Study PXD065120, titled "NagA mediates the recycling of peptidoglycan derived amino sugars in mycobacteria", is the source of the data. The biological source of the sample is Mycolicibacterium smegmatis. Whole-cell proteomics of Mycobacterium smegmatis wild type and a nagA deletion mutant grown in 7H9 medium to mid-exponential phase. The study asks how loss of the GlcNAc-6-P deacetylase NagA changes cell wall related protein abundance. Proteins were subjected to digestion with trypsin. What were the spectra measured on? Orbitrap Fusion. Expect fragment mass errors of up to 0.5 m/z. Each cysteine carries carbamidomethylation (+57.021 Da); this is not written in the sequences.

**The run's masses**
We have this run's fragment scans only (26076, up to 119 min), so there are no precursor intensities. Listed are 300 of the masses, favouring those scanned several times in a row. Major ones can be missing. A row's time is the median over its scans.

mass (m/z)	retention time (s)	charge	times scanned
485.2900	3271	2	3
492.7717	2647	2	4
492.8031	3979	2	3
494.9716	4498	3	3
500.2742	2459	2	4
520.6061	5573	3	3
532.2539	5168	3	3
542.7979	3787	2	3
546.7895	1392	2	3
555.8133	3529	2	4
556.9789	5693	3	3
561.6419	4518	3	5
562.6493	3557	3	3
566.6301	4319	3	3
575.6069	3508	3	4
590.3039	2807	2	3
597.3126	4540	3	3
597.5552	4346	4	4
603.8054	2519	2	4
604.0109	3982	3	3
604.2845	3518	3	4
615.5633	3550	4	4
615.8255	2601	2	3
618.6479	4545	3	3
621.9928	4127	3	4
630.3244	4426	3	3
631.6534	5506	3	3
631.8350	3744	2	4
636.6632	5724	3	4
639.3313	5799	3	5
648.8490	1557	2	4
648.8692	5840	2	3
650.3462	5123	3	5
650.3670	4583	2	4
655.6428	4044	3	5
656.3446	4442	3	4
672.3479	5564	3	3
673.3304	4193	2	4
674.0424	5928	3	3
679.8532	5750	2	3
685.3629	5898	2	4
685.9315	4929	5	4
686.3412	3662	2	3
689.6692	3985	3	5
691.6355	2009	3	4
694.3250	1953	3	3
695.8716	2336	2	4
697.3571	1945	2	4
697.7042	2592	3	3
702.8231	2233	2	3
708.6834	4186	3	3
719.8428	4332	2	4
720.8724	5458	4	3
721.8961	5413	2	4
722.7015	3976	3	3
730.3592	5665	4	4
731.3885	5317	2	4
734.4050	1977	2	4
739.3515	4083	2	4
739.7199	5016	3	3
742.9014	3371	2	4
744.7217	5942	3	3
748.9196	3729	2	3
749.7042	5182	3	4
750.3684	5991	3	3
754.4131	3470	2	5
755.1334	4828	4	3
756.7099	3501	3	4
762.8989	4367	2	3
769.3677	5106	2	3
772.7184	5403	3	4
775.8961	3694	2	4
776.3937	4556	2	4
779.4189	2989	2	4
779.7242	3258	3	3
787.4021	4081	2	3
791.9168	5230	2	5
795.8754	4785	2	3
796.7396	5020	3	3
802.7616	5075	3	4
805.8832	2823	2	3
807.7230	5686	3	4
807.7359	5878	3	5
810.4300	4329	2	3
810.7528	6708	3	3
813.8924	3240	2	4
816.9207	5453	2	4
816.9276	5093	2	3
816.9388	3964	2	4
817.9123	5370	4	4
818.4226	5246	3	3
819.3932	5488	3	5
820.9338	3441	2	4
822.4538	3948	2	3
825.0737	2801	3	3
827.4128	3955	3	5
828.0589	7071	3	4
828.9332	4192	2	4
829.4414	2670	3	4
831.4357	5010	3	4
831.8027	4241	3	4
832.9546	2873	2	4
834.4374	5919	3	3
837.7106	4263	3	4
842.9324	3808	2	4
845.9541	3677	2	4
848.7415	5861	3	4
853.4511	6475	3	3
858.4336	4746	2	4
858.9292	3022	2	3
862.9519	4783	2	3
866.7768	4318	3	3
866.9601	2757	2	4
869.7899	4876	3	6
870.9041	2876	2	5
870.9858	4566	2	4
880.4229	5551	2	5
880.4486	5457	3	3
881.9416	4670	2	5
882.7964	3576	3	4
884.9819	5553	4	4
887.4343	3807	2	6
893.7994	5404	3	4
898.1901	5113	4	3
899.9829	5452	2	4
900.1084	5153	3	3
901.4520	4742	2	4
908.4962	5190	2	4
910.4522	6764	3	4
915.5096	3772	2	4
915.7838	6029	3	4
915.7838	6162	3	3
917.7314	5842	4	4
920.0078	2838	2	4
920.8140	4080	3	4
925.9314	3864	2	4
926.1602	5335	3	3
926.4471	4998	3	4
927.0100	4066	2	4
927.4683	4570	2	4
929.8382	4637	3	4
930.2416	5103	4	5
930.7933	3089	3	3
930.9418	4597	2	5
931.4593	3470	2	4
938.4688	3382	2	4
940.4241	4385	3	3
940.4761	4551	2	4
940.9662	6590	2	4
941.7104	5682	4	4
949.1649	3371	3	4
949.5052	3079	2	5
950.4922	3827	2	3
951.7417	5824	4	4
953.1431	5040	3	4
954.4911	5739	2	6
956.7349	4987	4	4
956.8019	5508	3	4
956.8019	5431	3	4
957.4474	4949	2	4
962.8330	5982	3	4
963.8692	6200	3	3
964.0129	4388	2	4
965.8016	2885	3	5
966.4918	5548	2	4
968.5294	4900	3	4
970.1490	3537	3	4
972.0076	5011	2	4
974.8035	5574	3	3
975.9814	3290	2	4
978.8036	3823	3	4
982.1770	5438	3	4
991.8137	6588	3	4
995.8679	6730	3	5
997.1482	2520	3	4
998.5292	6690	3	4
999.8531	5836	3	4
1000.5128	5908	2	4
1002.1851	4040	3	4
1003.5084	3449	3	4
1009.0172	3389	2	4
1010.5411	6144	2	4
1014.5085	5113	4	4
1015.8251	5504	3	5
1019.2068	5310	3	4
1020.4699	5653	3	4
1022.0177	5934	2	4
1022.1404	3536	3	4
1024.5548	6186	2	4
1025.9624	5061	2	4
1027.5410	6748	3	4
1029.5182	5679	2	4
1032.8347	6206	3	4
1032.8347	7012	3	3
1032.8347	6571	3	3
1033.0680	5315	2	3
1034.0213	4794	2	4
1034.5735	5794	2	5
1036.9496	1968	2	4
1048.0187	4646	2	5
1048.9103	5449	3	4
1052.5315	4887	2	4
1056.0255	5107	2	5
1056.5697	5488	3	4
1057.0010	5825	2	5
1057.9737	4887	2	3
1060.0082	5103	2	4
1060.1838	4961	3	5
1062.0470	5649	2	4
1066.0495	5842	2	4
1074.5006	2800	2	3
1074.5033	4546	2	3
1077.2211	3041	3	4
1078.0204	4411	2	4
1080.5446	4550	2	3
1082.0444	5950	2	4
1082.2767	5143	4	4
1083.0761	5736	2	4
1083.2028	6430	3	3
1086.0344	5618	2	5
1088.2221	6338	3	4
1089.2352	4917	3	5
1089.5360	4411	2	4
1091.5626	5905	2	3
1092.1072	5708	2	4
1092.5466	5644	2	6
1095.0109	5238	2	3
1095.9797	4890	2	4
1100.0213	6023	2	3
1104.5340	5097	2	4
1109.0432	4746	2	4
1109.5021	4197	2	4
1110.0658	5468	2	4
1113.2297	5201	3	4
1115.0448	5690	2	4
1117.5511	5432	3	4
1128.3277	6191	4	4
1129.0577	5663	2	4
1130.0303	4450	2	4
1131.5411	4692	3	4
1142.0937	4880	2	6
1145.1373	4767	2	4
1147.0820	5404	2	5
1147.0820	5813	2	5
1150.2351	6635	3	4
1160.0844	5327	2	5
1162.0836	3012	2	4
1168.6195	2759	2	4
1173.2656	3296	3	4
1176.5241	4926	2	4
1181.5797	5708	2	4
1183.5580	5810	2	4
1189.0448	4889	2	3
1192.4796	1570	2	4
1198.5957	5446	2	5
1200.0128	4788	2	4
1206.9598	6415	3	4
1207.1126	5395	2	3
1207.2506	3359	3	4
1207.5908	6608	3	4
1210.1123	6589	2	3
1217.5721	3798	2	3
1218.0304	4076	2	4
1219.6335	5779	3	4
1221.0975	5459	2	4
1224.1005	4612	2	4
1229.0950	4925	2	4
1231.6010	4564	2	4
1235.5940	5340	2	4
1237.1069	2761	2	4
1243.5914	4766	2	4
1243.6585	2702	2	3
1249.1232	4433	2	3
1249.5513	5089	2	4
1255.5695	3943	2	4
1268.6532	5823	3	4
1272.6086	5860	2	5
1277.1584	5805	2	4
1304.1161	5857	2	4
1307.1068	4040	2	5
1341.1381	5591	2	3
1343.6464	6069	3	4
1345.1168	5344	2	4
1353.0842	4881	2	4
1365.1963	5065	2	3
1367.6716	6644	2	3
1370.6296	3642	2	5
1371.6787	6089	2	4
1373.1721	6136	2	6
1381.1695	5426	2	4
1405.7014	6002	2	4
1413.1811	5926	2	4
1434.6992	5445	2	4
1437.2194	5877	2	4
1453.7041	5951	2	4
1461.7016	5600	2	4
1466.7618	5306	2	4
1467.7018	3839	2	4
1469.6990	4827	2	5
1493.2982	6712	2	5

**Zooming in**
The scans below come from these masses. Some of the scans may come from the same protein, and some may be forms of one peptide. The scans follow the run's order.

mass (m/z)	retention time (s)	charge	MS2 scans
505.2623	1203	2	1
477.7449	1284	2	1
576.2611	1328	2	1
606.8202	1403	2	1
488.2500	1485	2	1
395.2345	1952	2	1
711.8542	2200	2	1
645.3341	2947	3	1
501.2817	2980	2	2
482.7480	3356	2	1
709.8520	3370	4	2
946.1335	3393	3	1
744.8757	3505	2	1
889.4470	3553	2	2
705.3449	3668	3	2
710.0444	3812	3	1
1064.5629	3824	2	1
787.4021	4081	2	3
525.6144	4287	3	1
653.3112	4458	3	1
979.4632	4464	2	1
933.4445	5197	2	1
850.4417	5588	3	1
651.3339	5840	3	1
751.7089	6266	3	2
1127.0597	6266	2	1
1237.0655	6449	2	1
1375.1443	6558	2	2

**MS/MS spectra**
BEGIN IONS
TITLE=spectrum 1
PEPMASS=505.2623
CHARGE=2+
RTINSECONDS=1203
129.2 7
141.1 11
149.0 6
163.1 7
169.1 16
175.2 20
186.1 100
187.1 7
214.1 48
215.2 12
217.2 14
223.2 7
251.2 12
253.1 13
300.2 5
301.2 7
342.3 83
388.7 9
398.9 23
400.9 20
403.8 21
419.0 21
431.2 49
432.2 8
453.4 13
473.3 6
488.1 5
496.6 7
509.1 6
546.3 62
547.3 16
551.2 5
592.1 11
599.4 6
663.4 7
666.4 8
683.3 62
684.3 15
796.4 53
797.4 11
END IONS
Leading candidate: NVLHDNAAR (confidence 0.99)
Protein: Amidohydrolase 2 (MSMEI_0612, I7FDU9)
Peak assignments: y1 +R 175.2, y4 +NAA 431.2, y5 +D 546.3, y6 +H 683.3, y6++ 342.3, y7 +L 796.4, y7++ 398.9, b2 +NV 214.1, y3-NH3 300.2, y6-NH3 666.4, a2 186.1, a5 551.2, y4 13C 432.2, y5 13C 547.3, y6 13C 684.3, y7 13C 797.4

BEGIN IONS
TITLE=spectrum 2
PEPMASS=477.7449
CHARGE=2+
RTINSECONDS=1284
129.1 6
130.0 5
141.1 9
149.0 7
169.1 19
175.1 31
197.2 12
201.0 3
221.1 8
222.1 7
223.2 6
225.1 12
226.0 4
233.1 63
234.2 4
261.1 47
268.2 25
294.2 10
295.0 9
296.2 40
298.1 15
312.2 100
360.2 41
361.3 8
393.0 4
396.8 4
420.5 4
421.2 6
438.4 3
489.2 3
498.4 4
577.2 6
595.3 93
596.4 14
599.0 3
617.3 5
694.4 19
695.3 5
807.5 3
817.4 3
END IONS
Leading candidate: M[Oxidation]LVPADHR (confidence 0.99)
Protein: Enhanced intracellular survival protein (MSMEG_3513, A0QY29)
Peak assignments: y1 +R 175.1, y2 +H 312.2, y4 +AD 498.4, y5 +P 595.3, y5++ 298.1, y6 +V 694.4, y7 +L 807.5, b2 +M[Oxidation]L 261.1, b3 +V 360.2, y2-H2O 294.2, y5-H2O 577.2, a2 233.1, b3 13C 361.3, y5 13C 596.4, y6 13C 695.3

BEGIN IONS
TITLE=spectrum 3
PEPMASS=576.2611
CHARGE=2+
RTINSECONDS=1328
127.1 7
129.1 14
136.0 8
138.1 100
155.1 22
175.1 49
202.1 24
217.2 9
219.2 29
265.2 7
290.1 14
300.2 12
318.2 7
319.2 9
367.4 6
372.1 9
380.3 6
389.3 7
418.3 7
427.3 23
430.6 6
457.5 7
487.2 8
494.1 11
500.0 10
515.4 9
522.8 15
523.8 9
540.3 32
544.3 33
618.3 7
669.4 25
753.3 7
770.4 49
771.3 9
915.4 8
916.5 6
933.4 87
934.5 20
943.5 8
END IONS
Leading candidate: AM[Oxidation]YTELHDR (confidence 0.99)
Protein: Enhanced intracellular survival protein (MSMEG_3513, A0QY29)
Peak assignments: y1 +R 175.1, y2 +D 290.1, y3 +H 427.3, y4 +L 540.3, y5 +E 669.4, y6 +T 770.4, y7 +Y 933.4, b2 +AM[Oxidation] 219.2, y6-NH3 753.3, y7-H2O 915.4, b2-NH3 202.1, immonium Y 136.0, y6 13C 771.3, y7 13C 934.5

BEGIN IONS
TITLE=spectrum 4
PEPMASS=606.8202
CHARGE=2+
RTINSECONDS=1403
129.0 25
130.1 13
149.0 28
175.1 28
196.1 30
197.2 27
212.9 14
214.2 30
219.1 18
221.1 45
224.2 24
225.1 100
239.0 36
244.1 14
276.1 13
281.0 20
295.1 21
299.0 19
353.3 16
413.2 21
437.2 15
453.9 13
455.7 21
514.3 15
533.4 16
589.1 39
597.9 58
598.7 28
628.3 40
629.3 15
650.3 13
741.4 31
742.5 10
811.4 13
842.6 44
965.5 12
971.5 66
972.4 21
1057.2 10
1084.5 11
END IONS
Leading candidate: QLETLNTHTR (confidence 0.99)
Protein: Aminotransferase class III (MSMEI_0766, I7G2D5)
Peak assignments: y1 +R 175.1, y2 +T 276.1, y3 +H 413.2, y4 +T 514.3, y5 +N 628.3, y6 +L 741.4, y7 +T 842.6, y8 +E 971.5, y9 +L 1084.5, b2-H2O 224.2, b2-NH3 225.1, b3-H2O 353.3, a2 214.2, parent-H2O++ 597.9, y5 13C 629.3, y6 13C 742.5, y8 13C 972.4

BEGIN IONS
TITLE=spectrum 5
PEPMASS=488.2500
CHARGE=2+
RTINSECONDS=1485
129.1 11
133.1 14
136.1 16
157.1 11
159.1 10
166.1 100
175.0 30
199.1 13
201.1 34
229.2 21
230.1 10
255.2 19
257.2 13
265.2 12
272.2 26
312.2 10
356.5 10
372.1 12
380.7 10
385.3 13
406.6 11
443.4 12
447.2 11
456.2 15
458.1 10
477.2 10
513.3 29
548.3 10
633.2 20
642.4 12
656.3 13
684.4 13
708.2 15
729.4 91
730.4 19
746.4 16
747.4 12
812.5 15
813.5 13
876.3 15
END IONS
Leading candidate: VM[Oxidation]SEQLPR (confidence 0.99)
Protein: Short-chain dehydrogenase/reductase SDR (MSMEG_2019, A0QTZ4)
Peak assignments: y1 +R 175.0, y2 +P 272.2, y3 +L 385.3, y4 +Q 513.3, y4++ 257.2, y5 +E 642.4, y6 +S 729.4, y7 +M[Oxidation] 876.3, y1-H2O 157.1, y2-NH3 255.2, y6 13C 730.4

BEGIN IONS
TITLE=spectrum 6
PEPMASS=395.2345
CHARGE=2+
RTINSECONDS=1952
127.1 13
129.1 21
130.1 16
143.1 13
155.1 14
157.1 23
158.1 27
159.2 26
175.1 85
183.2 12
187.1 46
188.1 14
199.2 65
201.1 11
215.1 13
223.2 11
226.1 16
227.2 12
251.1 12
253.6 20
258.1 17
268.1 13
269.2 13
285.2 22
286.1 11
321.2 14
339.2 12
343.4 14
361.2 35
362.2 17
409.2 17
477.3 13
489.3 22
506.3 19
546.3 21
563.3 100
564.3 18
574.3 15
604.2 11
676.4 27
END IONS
Leading candidate: LLGPAYR (confidence 0.99)
Protein: Aminotransferase class III (MSMEI_0766, I7G2D5)
Peak assignments: y1 +R 175.1, y3 +AY 409.2, y4 +P 506.3, y4++ 253.6, y5 +G 563.3, y6 +L 676.4, b2 +LL 227.2, y1-H2O 157.1, y1-NH3 158.1, y2-NH3 321.2, y4-NH3 489.3, a2 199.2, y5 13C 564.3

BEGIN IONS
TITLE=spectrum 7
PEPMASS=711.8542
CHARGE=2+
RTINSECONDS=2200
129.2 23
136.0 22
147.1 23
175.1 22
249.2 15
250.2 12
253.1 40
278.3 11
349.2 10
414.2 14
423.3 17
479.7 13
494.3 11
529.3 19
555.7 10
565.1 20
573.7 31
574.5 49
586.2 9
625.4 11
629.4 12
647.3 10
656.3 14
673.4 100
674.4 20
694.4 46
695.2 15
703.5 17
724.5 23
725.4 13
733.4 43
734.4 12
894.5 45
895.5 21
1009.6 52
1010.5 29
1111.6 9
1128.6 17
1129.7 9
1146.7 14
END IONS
Leading candidate: YLHDGIVAYSER (confidence 0.99)
Protein: Aminotransferase class III (MSMEI_0766, I7G2D5)
Peak assignments: y1 +R 175.1, y5 625.4, y6 +V 724.5, y8 +GI 894.5, y9 +D 1009.6, y10 +H 1146.7, y10++ 573.7, b3 +YLH 414.2, b4 +D 529.3, b5 +G 586.2, y10-H2O 1128.6, a2 249.2, y6 13C 725.4, y8 13C 895.5, y9 13C 1010.5, y10-H2O 13C 1129.7

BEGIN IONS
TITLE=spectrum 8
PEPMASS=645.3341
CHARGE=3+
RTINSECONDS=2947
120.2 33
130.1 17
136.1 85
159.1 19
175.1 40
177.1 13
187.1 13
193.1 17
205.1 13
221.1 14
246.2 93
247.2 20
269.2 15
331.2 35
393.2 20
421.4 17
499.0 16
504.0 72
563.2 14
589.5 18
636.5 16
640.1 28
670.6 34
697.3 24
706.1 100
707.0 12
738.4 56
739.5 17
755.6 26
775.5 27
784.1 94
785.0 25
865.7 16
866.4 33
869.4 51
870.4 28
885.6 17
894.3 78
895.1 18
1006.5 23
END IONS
Leading candidate: FGYGVATIEQHVSVDRR (confidence 0.99)
Protein: Enhanced intracellular survival protein (MSMEG_3513, A0QY29)
Peak assignments: y1 +R 175.1, y2 +R 331.2, y8++ 499.0, y9++ +E 563.2, y11++ +TI 670.6, y12++ +A 706.1, y13++ +V 755.6, y13+++ 504.0, y14++ +G 784.1, y15++ +Y 865.7, y16++ +G 894.3, b2 +FG 205.1, b2-H2O 187.1, a2 177.1, immonium F 120.2, immonium Y 136.1

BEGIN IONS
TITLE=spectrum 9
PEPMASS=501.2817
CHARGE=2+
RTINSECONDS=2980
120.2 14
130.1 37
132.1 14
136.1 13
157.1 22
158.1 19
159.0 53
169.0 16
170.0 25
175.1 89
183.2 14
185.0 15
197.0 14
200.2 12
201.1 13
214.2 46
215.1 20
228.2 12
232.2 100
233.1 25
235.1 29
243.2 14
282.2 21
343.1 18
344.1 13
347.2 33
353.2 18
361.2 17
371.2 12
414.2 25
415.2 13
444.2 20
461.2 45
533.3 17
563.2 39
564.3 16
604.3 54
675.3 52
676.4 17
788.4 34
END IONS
Leading candidate: VNLAAMVQR (confidence 0.99)
Protein: Ribonuclease D (MSMEI_2709, I7G0M5)
Peak assignments: y1 +R 175.1, y4 +MVQ 533.3, y5 +A 604.3, y6 +A 675.3, y7 +L 788.4, b2 +VN 214.2, y1-H2O 157.1, b2-NH3 197.0, y6 13C 676.4

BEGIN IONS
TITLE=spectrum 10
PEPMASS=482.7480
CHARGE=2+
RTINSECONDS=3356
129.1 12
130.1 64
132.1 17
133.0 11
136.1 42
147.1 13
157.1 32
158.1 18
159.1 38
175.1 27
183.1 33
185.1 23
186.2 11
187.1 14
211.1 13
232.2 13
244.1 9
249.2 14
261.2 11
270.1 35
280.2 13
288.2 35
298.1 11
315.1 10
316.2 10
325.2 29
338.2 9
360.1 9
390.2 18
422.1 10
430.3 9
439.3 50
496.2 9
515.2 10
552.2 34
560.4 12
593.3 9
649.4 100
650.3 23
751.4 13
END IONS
Leading candidate: EWPITYR (confidence 0.99)
Protein: Amidohydrolase 2 (MSMEI_0612, I7FDU9)
Peak assignments: y1 +R 175.1, y2 +Y 338.2, y3 +T 439.3, y4 +I 552.2, y5 +P 649.4, y5++ 325.2, y1-H2O 157.1, y3-NH3 422.1, b2-H2O 298.1, a2 288.2, immonium Y 136.1, immonium W 159.1, y5 13C 650.3

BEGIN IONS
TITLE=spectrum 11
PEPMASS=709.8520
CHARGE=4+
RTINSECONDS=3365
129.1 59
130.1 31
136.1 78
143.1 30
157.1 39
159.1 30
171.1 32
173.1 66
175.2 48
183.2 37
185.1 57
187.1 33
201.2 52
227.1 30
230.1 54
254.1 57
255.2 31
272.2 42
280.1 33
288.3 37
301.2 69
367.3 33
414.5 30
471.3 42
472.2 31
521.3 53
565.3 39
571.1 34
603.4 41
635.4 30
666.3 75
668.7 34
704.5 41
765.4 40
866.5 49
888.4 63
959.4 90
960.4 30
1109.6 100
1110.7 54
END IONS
Leading candidate: DAYHGNTEAVTAISPSIGGETVTGPHVR (confidence 0.90)
Protein: Aminotransferase class III (MSMEI_0766, I7G2D5)
Peak assignments: y1 +R 175.2, y5 565.3, y6 +T 666.3, y8 +TV 866.5, y11 +GGE 1109.6, b2 +DA 187.1, b8 888.4, b9 +A 959.4, y1-H2O 157.1, a2 159.1, y7 or y23+++ 765.4, immonium Y 136.1, b9 13C 960.4, y11 13C 1110.7

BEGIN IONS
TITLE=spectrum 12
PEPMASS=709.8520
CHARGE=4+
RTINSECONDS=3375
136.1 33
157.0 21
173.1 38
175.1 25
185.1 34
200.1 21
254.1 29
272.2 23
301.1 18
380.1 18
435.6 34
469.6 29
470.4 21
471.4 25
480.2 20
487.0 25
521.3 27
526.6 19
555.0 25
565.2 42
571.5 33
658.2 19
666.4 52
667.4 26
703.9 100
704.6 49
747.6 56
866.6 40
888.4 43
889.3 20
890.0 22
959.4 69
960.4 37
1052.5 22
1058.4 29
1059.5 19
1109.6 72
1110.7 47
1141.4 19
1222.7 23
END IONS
Same precursor as scan 11 and at about the same time. The peaks in common include scan 11's b8, b9, y1, y5, y6, y8 and y11.
Leading candidate: DAYHGNTEAVTAISPSIGGETVTGPHVR (confidence 0.99)
Protein: Aminotransferase class III (MSMEI_0766, I7G2D5)
Peak assignments: y1 +R 175.1, y5 565.2, y6 +T 666.4, y8 +TV 866.6, y10 +GE 1052.5, y11 +G 1109.6, y12 +I 1222.7, y14++ +PS 703.9, y14+++ 469.6, y15++ +S 747.6, y18++ +TAI 890.0, b6 658.2, b7++ +T 380.1, b8 +E 888.4, b9 +A 959.4, b9++ 480.2, b10 +V 1058.4, b9-H2O++ 471.4, b11-H2O 1141.4, immonium Y 136.1, y6 13C 667.4, b8 13C 889.3, b9 13C 960.4, b10 13C 1059.5, y11 13C 1110.7

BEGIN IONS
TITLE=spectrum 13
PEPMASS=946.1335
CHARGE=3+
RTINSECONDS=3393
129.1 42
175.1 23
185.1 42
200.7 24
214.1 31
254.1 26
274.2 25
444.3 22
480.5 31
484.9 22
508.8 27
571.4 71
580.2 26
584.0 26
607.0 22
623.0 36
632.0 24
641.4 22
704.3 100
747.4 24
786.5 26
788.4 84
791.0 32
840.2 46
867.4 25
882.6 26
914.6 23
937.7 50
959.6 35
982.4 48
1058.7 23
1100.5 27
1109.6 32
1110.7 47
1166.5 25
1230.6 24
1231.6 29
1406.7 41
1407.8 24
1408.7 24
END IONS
The same neutral mass as scan 11, at another charge and at about the same time. The peaks in common include scan 11's b9, y1 and y11.
Leading candidate: DAYHGNTEAVTAISPSIGGETVTGPHVR (confidence 0.90)
Protein: Aminotransferase class III (MSMEI_0766, I7G2D5)
Peak assignments: y1 +R 175.1, y2 +V 274.2, y11 1109.6, y14 +PSI 1406.7, y14++ 704.3, b9 959.6, b9++ 480.5, b10 +V 1058.7, b11++ +T 580.2, b12 +A 1230.6, y24-H2O++ 1166.5, b6-NH3 641.4, b12-H2O++ 607.0, y15++ or y7-H2O 747.4, y14 13C 1407.8

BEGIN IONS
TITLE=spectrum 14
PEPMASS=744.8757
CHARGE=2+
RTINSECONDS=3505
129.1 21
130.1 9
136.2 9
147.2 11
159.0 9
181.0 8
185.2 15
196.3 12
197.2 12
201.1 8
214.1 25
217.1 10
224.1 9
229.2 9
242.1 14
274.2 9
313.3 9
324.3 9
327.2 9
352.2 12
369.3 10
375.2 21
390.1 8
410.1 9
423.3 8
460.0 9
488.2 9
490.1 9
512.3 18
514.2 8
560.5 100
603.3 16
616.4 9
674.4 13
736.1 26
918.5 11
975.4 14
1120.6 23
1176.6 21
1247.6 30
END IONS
Leading candidate: QLAGGSGPFAIDAER (confidence 0.99)
Protein: Ribonuclease D (MSMEI_2709, I7G0M5)
Peak assignments: y3 +AER 375.2, y4 +D 490.1, y5 +I 603.3, y6 +A 674.4, y8 +PF 918.5, y8++ 460.0, y9 +G 975.4, y9++ 488.2, y11++ +GS 560.5, y12 +G 1176.6, y13 +A 1247.6, b2 +QL 242.1, b3 +A 313.3, b6 +GGS 514.2, b2-H2O 224.1, b4-H2O 352.2, b5-NH3 410.1, a2 214.1, parent-H2O++ 736.1

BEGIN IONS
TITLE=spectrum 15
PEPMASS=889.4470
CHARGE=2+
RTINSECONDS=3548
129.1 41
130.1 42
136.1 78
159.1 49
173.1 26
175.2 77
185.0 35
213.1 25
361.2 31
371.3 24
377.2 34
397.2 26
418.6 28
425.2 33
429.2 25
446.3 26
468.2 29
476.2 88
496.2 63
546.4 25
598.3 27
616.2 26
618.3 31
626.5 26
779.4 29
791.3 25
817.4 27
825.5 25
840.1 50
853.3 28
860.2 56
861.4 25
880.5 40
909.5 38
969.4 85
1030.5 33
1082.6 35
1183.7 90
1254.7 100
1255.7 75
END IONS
Leading candidate: FGYGVATIEQHVSVDR (confidence 0.99)
Protein: Enhanced intracellular survival protein (MSMEG_3513, A0QY29)
Peak assignments: y1 +R 175.2, y4 +SVD 476.2, y8 969.4, y9 +I 1082.6, y10 +T 1183.7, y11 +A 1254.7, b4 425.2, y3-H2O 371.3, b8-H2O 791.3, a4 397.2, parent-H2O++ 880.5, immonium Y 136.1, y11 13C 1255.7

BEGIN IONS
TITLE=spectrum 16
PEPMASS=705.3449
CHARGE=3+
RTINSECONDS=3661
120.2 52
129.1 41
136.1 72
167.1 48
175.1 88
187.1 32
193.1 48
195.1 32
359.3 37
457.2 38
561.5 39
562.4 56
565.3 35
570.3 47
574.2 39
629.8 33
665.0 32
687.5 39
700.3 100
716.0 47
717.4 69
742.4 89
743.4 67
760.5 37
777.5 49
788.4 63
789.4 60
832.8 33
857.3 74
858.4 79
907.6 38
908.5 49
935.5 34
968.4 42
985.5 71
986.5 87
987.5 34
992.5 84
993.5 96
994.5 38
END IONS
Leading candidate: RGGGELFAFGHQDGYALYR (confidence 0.99)
Protein: Enhanced intracellular survival protein (MSMEG_3513, A0QY29)
Peak assignments: y1 +R 175.1, y6 742.4, y7 +D 857.3, y8 +Q 985.5, b5 457.2, b6 +L 570.3, b7 +F 717.4, b7++ 359.3, b8 +A 788.4, b9 +F 935.5, b10 +G 992.5, b11++ +H 565.3, b16++ 832.8, a1 129.1, immonium F 120.2, immonium Y 136.1

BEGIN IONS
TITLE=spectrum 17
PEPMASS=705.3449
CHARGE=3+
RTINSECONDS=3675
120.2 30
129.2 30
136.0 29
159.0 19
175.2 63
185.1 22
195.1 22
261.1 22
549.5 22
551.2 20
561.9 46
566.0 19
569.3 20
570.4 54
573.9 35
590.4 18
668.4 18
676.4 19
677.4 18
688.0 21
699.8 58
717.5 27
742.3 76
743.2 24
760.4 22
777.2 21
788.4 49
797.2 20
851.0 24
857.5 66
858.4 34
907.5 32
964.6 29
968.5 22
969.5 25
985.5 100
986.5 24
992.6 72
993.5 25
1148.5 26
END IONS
The same precursor as scan 16 and at about the same time. Recurring here: that scan's b6, b7, b8, b10, y1, y6, y7 and y8.
Leading candidate: RGGGELFAFGHQDGYALYR (confidence 0.99)
Protein: Enhanced intracellular survival protein (MSMEG_3513, A0QY29)
Peak assignments: y1 +R 175.2, y6 742.3, y7 +D 857.5, y8 +Q 985.5, y9++ +H 561.9, y10++ +G 590.4, b6 570.4, b7 +F 717.5, b8 +A 788.4, b10 +FG 992.6, b15++ 797.2, y5-NH3 668.4, y8-NH3 968.5, a1 129.2, a8 760.4, immonium F 120.2, y6 13C 743.2, y7 13C 858.4, y8 13C 986.5, b10 13C 993.5

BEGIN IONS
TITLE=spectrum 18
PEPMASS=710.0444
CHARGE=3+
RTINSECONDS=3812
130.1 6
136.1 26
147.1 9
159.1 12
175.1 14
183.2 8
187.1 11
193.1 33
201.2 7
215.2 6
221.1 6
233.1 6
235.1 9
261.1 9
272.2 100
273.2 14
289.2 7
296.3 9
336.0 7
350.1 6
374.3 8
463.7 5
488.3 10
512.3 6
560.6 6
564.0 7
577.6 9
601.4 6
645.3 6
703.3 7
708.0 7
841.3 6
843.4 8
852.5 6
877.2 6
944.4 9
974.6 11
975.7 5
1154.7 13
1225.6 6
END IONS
Leading candidate: VSIGTHPHDPLPYLLTDPR (confidence 0.99)
Protein: Enhanced intracellular survival protein (MSMEG_3513, A0QY29)
Peak assignments: y1 +R 175.1, y2 +P 272.2, y4 +TD 488.3, y5 +L 601.4, y8 +PYL 974.6, b2 +VS 187.1, b9 944.4, b11 +PL 1154.7, b11++ 577.6, b13++ +PY 708.0, b9-H2O++ 463.7, a2 159.1, immonium Y 136.1, y8 13C 975.7

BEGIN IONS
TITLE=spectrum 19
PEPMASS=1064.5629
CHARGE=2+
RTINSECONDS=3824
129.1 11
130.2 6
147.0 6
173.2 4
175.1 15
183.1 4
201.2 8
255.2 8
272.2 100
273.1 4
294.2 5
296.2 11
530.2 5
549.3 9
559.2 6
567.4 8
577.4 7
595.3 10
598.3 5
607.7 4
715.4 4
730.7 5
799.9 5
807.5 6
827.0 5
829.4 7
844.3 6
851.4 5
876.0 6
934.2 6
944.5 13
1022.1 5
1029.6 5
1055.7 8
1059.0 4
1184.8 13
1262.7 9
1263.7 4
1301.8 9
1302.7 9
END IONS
Leading candidate: VSIGTHPHDPLPYLLTDPR (confidence 0.90)
Protein: Enhanced intracellular survival protein (MSMEG_3513, A0QY29)
Peak assignments: y1 +R 175.1, y10 1184.8, b6 595.3, b8 +PH 829.4, b9 +D 944.5, y2-NH3 255.2, y14-H2O++ 827.0, b6-H2O 577.4, a6 567.4, y2 or a3 272.2, parent-H2O++ 1055.7

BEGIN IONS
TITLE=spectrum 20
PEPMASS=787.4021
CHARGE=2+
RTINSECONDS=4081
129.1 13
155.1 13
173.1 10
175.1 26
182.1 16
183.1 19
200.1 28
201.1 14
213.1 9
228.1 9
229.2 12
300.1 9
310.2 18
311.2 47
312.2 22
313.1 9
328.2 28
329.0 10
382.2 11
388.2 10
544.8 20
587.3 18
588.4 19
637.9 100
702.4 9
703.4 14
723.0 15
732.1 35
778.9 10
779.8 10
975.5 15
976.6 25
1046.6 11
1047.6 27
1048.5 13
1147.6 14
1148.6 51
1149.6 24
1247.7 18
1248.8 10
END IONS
Leading candidate: QAQVTASADDLWIR (confidence 0.99)
Protein: Enhanced intracellular survival protein (MSMEG_3513, A0QY29)
Peak assignments: y1 +R 175.1, y4 +LWI 587.3, y5 +D 702.4, y8 +SAD 975.5, y9 +A 1046.6, y10 +T 1147.6, b2 +QA 200.1, b3 +Q 328.2, b2-H2O 182.1, b2-NH3 183.1, b3-H2O 310.2, b3-NH3 311.2, a3 300.1

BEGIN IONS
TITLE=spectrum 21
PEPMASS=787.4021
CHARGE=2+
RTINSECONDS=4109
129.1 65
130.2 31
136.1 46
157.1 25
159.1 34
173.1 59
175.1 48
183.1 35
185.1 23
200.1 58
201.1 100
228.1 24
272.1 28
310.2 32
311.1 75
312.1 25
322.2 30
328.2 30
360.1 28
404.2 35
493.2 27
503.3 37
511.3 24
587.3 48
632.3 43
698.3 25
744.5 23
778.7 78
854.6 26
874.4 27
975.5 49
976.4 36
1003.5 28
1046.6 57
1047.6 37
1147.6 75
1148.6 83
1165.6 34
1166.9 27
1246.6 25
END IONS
The same precursor as scan 20 and at about the same time. Recurring here: scan 20's b2, b3, y1, y4, y8, y9 and y10.
Leading candidate: QAQVTASADDLWIR (confidence 0.99)
Protein: Enhanced intracellular survival protein (MSMEG_3513, A0QY29)
Peak assignments: y1 +R 175.1, y4 +LWI 587.3, y8 975.5, y9 +A 1046.6, y10 +T 1147.6, y11 +V 1246.6, b2 +QA 200.1, b3 +Q 328.2, y1-H2O 157.1, b2-NH3 183.1, b3-H2O 310.2, b3-NH3 311.1, b5-NH3 511.3, parent-H2O++ 778.7, immonium W 159.1, y8 13C 976.4, y9 13C 1047.6

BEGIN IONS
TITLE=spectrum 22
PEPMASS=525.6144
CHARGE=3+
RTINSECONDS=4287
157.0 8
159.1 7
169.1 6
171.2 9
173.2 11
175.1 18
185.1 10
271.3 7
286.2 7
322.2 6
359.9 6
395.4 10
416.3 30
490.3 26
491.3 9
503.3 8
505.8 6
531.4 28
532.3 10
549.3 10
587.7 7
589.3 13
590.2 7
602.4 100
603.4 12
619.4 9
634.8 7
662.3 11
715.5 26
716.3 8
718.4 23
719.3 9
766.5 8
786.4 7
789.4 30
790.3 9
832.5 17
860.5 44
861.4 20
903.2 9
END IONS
Leading candidate: FRADVEAAIADLQR (confidence 0.99)
Protein: Aminotransferase class III (MSMEI_0766, I7G2D5)
Peak assignments: y1 +R 175.1, y3 +LQ 416.3, y4 +D 531.4, y5 +A 602.4, y6 +I 715.5, y7 +A 786.4, b4 490.3, b5 +V 589.3, b6 +E 718.4, b6++ 359.9, b7 +A 789.4, b7++ 395.4, b8 +A 860.5, b4 13C 491.3, y4 13C 532.3, y5 13C 603.4, y6 13C 716.3, b6 13C 719.3, b7 13C 790.3, b8 13C 861.4

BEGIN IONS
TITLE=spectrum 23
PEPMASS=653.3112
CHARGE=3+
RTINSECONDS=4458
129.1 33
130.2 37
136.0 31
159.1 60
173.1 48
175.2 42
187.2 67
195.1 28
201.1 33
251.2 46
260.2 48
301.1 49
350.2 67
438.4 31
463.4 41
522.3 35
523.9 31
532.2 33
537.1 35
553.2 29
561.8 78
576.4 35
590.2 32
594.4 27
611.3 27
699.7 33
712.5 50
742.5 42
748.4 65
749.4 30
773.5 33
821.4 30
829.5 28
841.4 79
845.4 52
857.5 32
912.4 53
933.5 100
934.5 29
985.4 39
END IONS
Compared with scan 16, this peptide measures about 156.10 Da lighter. The peaks in common include that scan's y1, y6, y7 and y8. Shifted by that mass: that scan's b5 to 301.1 (b4 here).
Leading candidate: GGGELFAFGHQDGYALYR (confidence 0.99)
Protein: Enhanced intracellular survival protein (MSMEG_3513, A0QY29)
Peak assignments: y1 +R 175.2, y4 +ALY 522.3, y6 +GY 742.5, y7 +D 857.5, y8 +Q 985.4, y9++ +H 561.8, y10++ +G 590.2, y12++ +AF 699.7, y14++ +LF 829.5, b4 301.1, immonium Y 136.0

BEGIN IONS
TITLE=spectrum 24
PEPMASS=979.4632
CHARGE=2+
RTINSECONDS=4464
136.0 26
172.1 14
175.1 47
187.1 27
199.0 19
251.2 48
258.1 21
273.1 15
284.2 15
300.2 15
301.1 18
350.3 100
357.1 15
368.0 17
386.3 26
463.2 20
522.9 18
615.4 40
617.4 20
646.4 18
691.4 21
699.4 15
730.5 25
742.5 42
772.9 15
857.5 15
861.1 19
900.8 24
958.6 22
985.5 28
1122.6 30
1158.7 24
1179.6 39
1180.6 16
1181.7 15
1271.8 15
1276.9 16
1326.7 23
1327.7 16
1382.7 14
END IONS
The same neutral mass as scan 23, at another charge and at about the same time. The peaks in common include that scan's b4, y1, y6, y7, y8 and y12++.
Leading candidate: GGGELFAFGHQDGYALYR (confidence 0.99)
Protein: Enhanced intracellular survival protein (MSMEG_3513, A0QY29)
Peak assignments: y1 +R 175.1, y6 742.5, y7 +D 857.5, y8 +Q 985.5, y9 +H 1122.6, y10 +G 1179.6, y11 +F 1326.7, y12++ +A 699.4, y13++ +F 772.9, b3 +GGG 172.1, b4 +E 301.1, a4 273.1, a5 386.3, immonium Y 136.0, y10 13C 1180.6, y11 13C 1327.7

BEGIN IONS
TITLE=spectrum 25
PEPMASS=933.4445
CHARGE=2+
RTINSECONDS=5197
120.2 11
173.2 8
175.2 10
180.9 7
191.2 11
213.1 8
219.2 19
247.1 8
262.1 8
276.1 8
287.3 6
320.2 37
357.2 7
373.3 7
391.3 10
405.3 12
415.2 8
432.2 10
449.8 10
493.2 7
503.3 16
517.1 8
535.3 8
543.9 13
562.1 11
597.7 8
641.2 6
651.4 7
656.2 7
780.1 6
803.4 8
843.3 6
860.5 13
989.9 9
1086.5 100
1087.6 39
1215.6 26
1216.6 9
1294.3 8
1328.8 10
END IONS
Leading candidate: FAFGDIEPEQTQAAWR (confidence 0.99)
Protein: Enhanced intracellular survival protein (MSMEG_3513, A0QY29)
Peak assignments: y1 +R 175.2, y3 +AW 432.2, y4 +A 503.3, y7 +QTQ 860.5, y9 +PE 1086.5, y9++ 543.9, y10 +E 1215.6, y11 +I 1328.8, b2 +FA 219.2, b6 651.4, y3-NH3 415.2, y7-NH3 843.3, b4-H2O 405.3, a2 191.2, y9 13C 1087.6, y10 13C 1216.6

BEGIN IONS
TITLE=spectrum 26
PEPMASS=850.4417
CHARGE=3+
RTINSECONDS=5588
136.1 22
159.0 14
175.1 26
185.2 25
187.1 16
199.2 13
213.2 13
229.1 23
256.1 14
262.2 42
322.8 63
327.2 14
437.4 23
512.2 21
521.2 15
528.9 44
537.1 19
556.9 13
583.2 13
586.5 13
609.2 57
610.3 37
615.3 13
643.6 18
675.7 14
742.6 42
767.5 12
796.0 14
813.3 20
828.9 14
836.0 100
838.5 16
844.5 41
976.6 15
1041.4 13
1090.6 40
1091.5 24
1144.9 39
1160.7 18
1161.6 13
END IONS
Leading candidate: TPGGLVRPDALWDDLLADRPESR (confidence 0.90)
Protein: Enhanced intracellular survival protein (MSMEG_3513, A0QY29)
Peak assignments: y1 +R 175.1, y2 +S 262.2, y5++ +RPE 322.8, y9++ 528.9, y10++ +D 586.5, y11++ +D 643.6, y14++ +ALW 828.9, y17+++ +RPD 675.7, b2 +TP 199.2, b3 +G 256.1, b21++ 1144.9, y7-NH3 813.3, parent-H2O+++ 844.5, immonium W 159.0

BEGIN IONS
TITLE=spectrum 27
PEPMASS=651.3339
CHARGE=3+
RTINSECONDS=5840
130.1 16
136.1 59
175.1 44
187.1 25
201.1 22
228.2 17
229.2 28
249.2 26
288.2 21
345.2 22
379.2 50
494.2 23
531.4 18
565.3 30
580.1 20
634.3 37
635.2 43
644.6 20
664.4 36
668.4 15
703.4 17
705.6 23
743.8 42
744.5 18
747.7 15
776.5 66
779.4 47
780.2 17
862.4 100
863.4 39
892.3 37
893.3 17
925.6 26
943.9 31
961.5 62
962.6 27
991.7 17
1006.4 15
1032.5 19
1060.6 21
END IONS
Leading candidate: RYQADLDVVLDVADGFR (confidence 0.99)
Protein: Enhanced intracellular survival protein (MSMEG_3513, A0QY29)
Peak assignments: y1 +R 175.1, y3 +GF 379.2, y4 +D 494.2, y5 +A 565.3, y6 +V 664.4, y7 +D 779.4, y8 +L 892.3, b5 634.3, b7 +LD 862.4, b8 +V 961.5, b9 +V 1060.6, immonium Y 136.1, y7 13C 780.2, b7 13C 863.4, y8 13C 893.3, b8 13C 962.6

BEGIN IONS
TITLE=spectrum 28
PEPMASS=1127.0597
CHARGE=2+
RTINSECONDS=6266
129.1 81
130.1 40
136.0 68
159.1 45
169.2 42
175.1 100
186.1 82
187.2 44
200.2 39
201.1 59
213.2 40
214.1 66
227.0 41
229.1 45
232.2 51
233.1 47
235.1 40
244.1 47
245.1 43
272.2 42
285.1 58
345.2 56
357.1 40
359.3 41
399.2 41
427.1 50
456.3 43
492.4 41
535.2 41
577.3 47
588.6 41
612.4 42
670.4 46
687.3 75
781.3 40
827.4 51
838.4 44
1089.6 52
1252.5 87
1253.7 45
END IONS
Leading candidate: NVMDKVWQYFDSQGPLIGR (confidence 0.99)
Protein: Amidohydrolase 2 (MSMEI_0612, I7FDU9)
Peak assignments: y1 +R 175.1, y2 +G 232.2, y6 612.4, y8 +SQ 827.4, y10 +FD 1089.6, y11 +Y 1252.5, b2 +NV 214.1, b6 687.3, a2 186.1, y3 or b3 345.2, immonium Y 136.0, immonium W 159.1, y11 13C 1253.7

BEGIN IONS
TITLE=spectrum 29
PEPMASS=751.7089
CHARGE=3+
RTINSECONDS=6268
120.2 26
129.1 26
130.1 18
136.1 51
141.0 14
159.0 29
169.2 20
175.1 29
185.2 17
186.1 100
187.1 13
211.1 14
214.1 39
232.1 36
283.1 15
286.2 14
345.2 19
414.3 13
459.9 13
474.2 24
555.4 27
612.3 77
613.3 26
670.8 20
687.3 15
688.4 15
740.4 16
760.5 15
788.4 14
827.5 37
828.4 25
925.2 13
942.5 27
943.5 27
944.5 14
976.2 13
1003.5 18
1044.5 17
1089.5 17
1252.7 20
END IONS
Same neutral mass as scan 28, in a different charge state and at about the same time. Recurring here: scan 28's b2, b6, y1, y2, y6, y8, y10 and y11.
Leading candidate: NVMDKVWQYFDSQGPLIGR (confidence 0.99)
Protein: Amidohydrolase 2 (MSMEI_0612, I7FDU9)
Peak assignments: y1 +R 175.1, y2 +G 232.1, y5 +PLI 555.4, y6 +G 612.3, y7 +Q 740.4, y8 +S 827.5, y8++ 414.3, y9 +D 942.5, y10 +F 1089.5, y11 +Y 1252.7, b2 +NV 214.1, b6 687.3, a2 186.1, y3 or b3 345.2, immonium Y 136.1, immonium W 159.0, y6 13C 613.3, y8 13C 828.4

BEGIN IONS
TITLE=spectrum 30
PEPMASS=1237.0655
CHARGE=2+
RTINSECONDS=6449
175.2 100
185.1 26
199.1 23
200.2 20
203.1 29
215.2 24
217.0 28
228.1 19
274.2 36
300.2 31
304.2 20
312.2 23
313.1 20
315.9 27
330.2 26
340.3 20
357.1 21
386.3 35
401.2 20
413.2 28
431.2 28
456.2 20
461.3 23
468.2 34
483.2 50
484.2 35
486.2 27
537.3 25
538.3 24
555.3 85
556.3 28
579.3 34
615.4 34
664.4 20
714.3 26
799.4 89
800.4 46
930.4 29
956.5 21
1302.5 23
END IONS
Leading candidate: LDTTMAFTPFSEAMMPFPPADR (confidence 0.90)
Protein: Amidohydrolase 2 (MSMEI_0612, I7FDU9)
Peak assignments: y1 +R 175.2, y5 555.3, y7 +PF 799.4, y8 +M 930.4, y17++ 956.5, b3 +LDT 330.2, b4 +T 431.2, y5-H2O 537.3, b3-H2O 312.2, b4-H2O 413.2, b6-H2O 615.4, y5 13C 556.3, y7 13C 800.4

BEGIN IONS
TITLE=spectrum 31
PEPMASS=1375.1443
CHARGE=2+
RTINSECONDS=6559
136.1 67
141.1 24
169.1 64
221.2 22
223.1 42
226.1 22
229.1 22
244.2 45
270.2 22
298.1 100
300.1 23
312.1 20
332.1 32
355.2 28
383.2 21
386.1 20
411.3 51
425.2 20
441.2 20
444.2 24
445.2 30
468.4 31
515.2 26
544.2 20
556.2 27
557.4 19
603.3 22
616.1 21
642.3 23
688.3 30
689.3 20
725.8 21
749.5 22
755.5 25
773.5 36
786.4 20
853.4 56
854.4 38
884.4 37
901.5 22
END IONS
Leading candidate: SKDSELLQQFGAAFAGDMPAELGYGF (confidence 0.90)
Protein: Enhanced intracellular survival protein (MSMEG_3513, A0QY29)
Peak assignments: y2 +GF 223.1, y3 +Y 386.1, y5 +LG 556.2, y8 +PAE 853.4, b7 773.5, b8 +Q 901.5, y4-H2O 425.2, b6-H2O 642.3, b7-H2O 755.5, b8-NH3 884.4, immonium Y 136.1, y8 13C 854.4

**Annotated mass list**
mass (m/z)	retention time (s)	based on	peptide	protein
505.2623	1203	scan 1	NVLHDNAAR	Amidohydrolase 2 (I7FDU9)
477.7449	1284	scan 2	M[Oxidation]LVPADHR	Enhanced intracellular survival protein (A0QY29)
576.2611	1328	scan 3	AM[Oxidation]YTELHDR	Enhanced intracellular survival protein (A0QY29)
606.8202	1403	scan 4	QLETLNTHTR	Aminotransferase class III (I7G2D5)
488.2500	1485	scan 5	VM[Oxidation]SEQLPR	Short-chain dehydrogenase/reductase SDR (A0QTZ4)
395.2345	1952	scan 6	LLGPAYR	Aminotransferase class III (I7G2D5)
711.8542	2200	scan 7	YLHDGIVAYSER	Aminotransferase class III (I7G2D5)
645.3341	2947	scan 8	FGYGVATIEQHVSVDRR	Enhanced intracellular survival protein (A0QY29)
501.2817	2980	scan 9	VNLAAMVQR	Ribonuclease D (I7G0M5)
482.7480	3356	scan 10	EWPITYR	Amidohydrolase 2 (I7FDU9)
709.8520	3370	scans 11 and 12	DAYHGNTEAVTAISPSIGGETVTGPHVR	Aminotransferase class III (I7G2D5)
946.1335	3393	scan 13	DAYHGNTEAVTAISPSIGGETVTGPHVR	Aminotransferase class III (I7G2D5)
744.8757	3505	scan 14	QLAGGSGPFAIDAER	Ribonuclease D (I7G0M5)
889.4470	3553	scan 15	FGYGVATIEQHVSVDR	Enhanced intracellular survival protein (A0QY29)
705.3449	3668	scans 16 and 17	RGGGELFAFGHQDGYALYR	Enhanced intracellular survival protein (A0QY29)
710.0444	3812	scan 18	VSIGTHPHDPLPYLLTDPR	Enhanced intracellular survival protein (A0QY29)
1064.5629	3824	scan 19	VSIGTHPHDPLPYLLTDPR	Enhanced intracellular survival protein (A0QY29)
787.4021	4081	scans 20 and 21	QAQVTASADDLWIR	Enhanced intracellular survival protein (A0QY29)
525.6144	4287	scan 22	FRADVEAAIADLQR	Aminotransferase class III (I7G2D5)
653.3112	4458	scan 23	GGGELFAFGHQDGYALYR	Enhanced intracellular survival protein (A0QY29)
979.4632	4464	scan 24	GGGELFAFGHQDGYALYR	Enhanced intracellular survival protein (A0QY29)
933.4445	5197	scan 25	FAFGDIEPEQTQAAWR	Enhanced intracellular survival protein (A0QY29)
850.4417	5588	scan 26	TPGGLVRPDALWDDLLADRPESR	Enhanced intracellular survival protein (A0QY29)
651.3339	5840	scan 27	RYQADLDVVLDVADGFR	Enhanced intracellular survival protein (A0QY29)
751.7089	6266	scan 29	NVMDKVWQYFDSQGPLIGR	Amidohydrolase 2 (I7FDU9)
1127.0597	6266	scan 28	NVMDKVWQYFDSQGPLIGR	Amidohydrolase 2 (I7FDU9)
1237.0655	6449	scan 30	LDTTMAFTPFSEAMMPFPPADR	Amidohydrolase 2 (I7FDU9)
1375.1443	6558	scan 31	SKDSELLQQFGAAFAGDMPAELGYGF	Enhanced intracellular survival protein (A0QY29)

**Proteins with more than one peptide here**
- Scans 1, 10, 28, 29 and 30: 4 peptides of Amidohydrolase 2 (MSMEI_0612, I7FDU9). These scans cover residues 31-56, 216-237 and 280-288 of its 295 residues.
- Scans 2, 3, 8, 15, 16, 17, 18, 19, 20, 21, 23, 24, 25, 26, 27 and 31: 12 peptides of Enhanced intracellular survival protein (MSMEG_3513, A0QY29). These scans cover residues 24-39, 99-107, 129-145, 161-168, 182-223, 263-295, 307-323 and 377-402 of its 402 residues.
- Scans 4, 6, 7, 11, 12, 13 and 22: 5 peptides of Aminotransferase class III (MSMEI_0766, I7G2D5). These scans cover residues 32-38, 87-108, 151-178 and 196-209 of its 440 residues.
- Scans 9 and 14: 2 peptides of Ribonuclease D (MSMEI_2709, I7G0M5). These scans cover residues 42-56 and 143-151 of its 415 residues.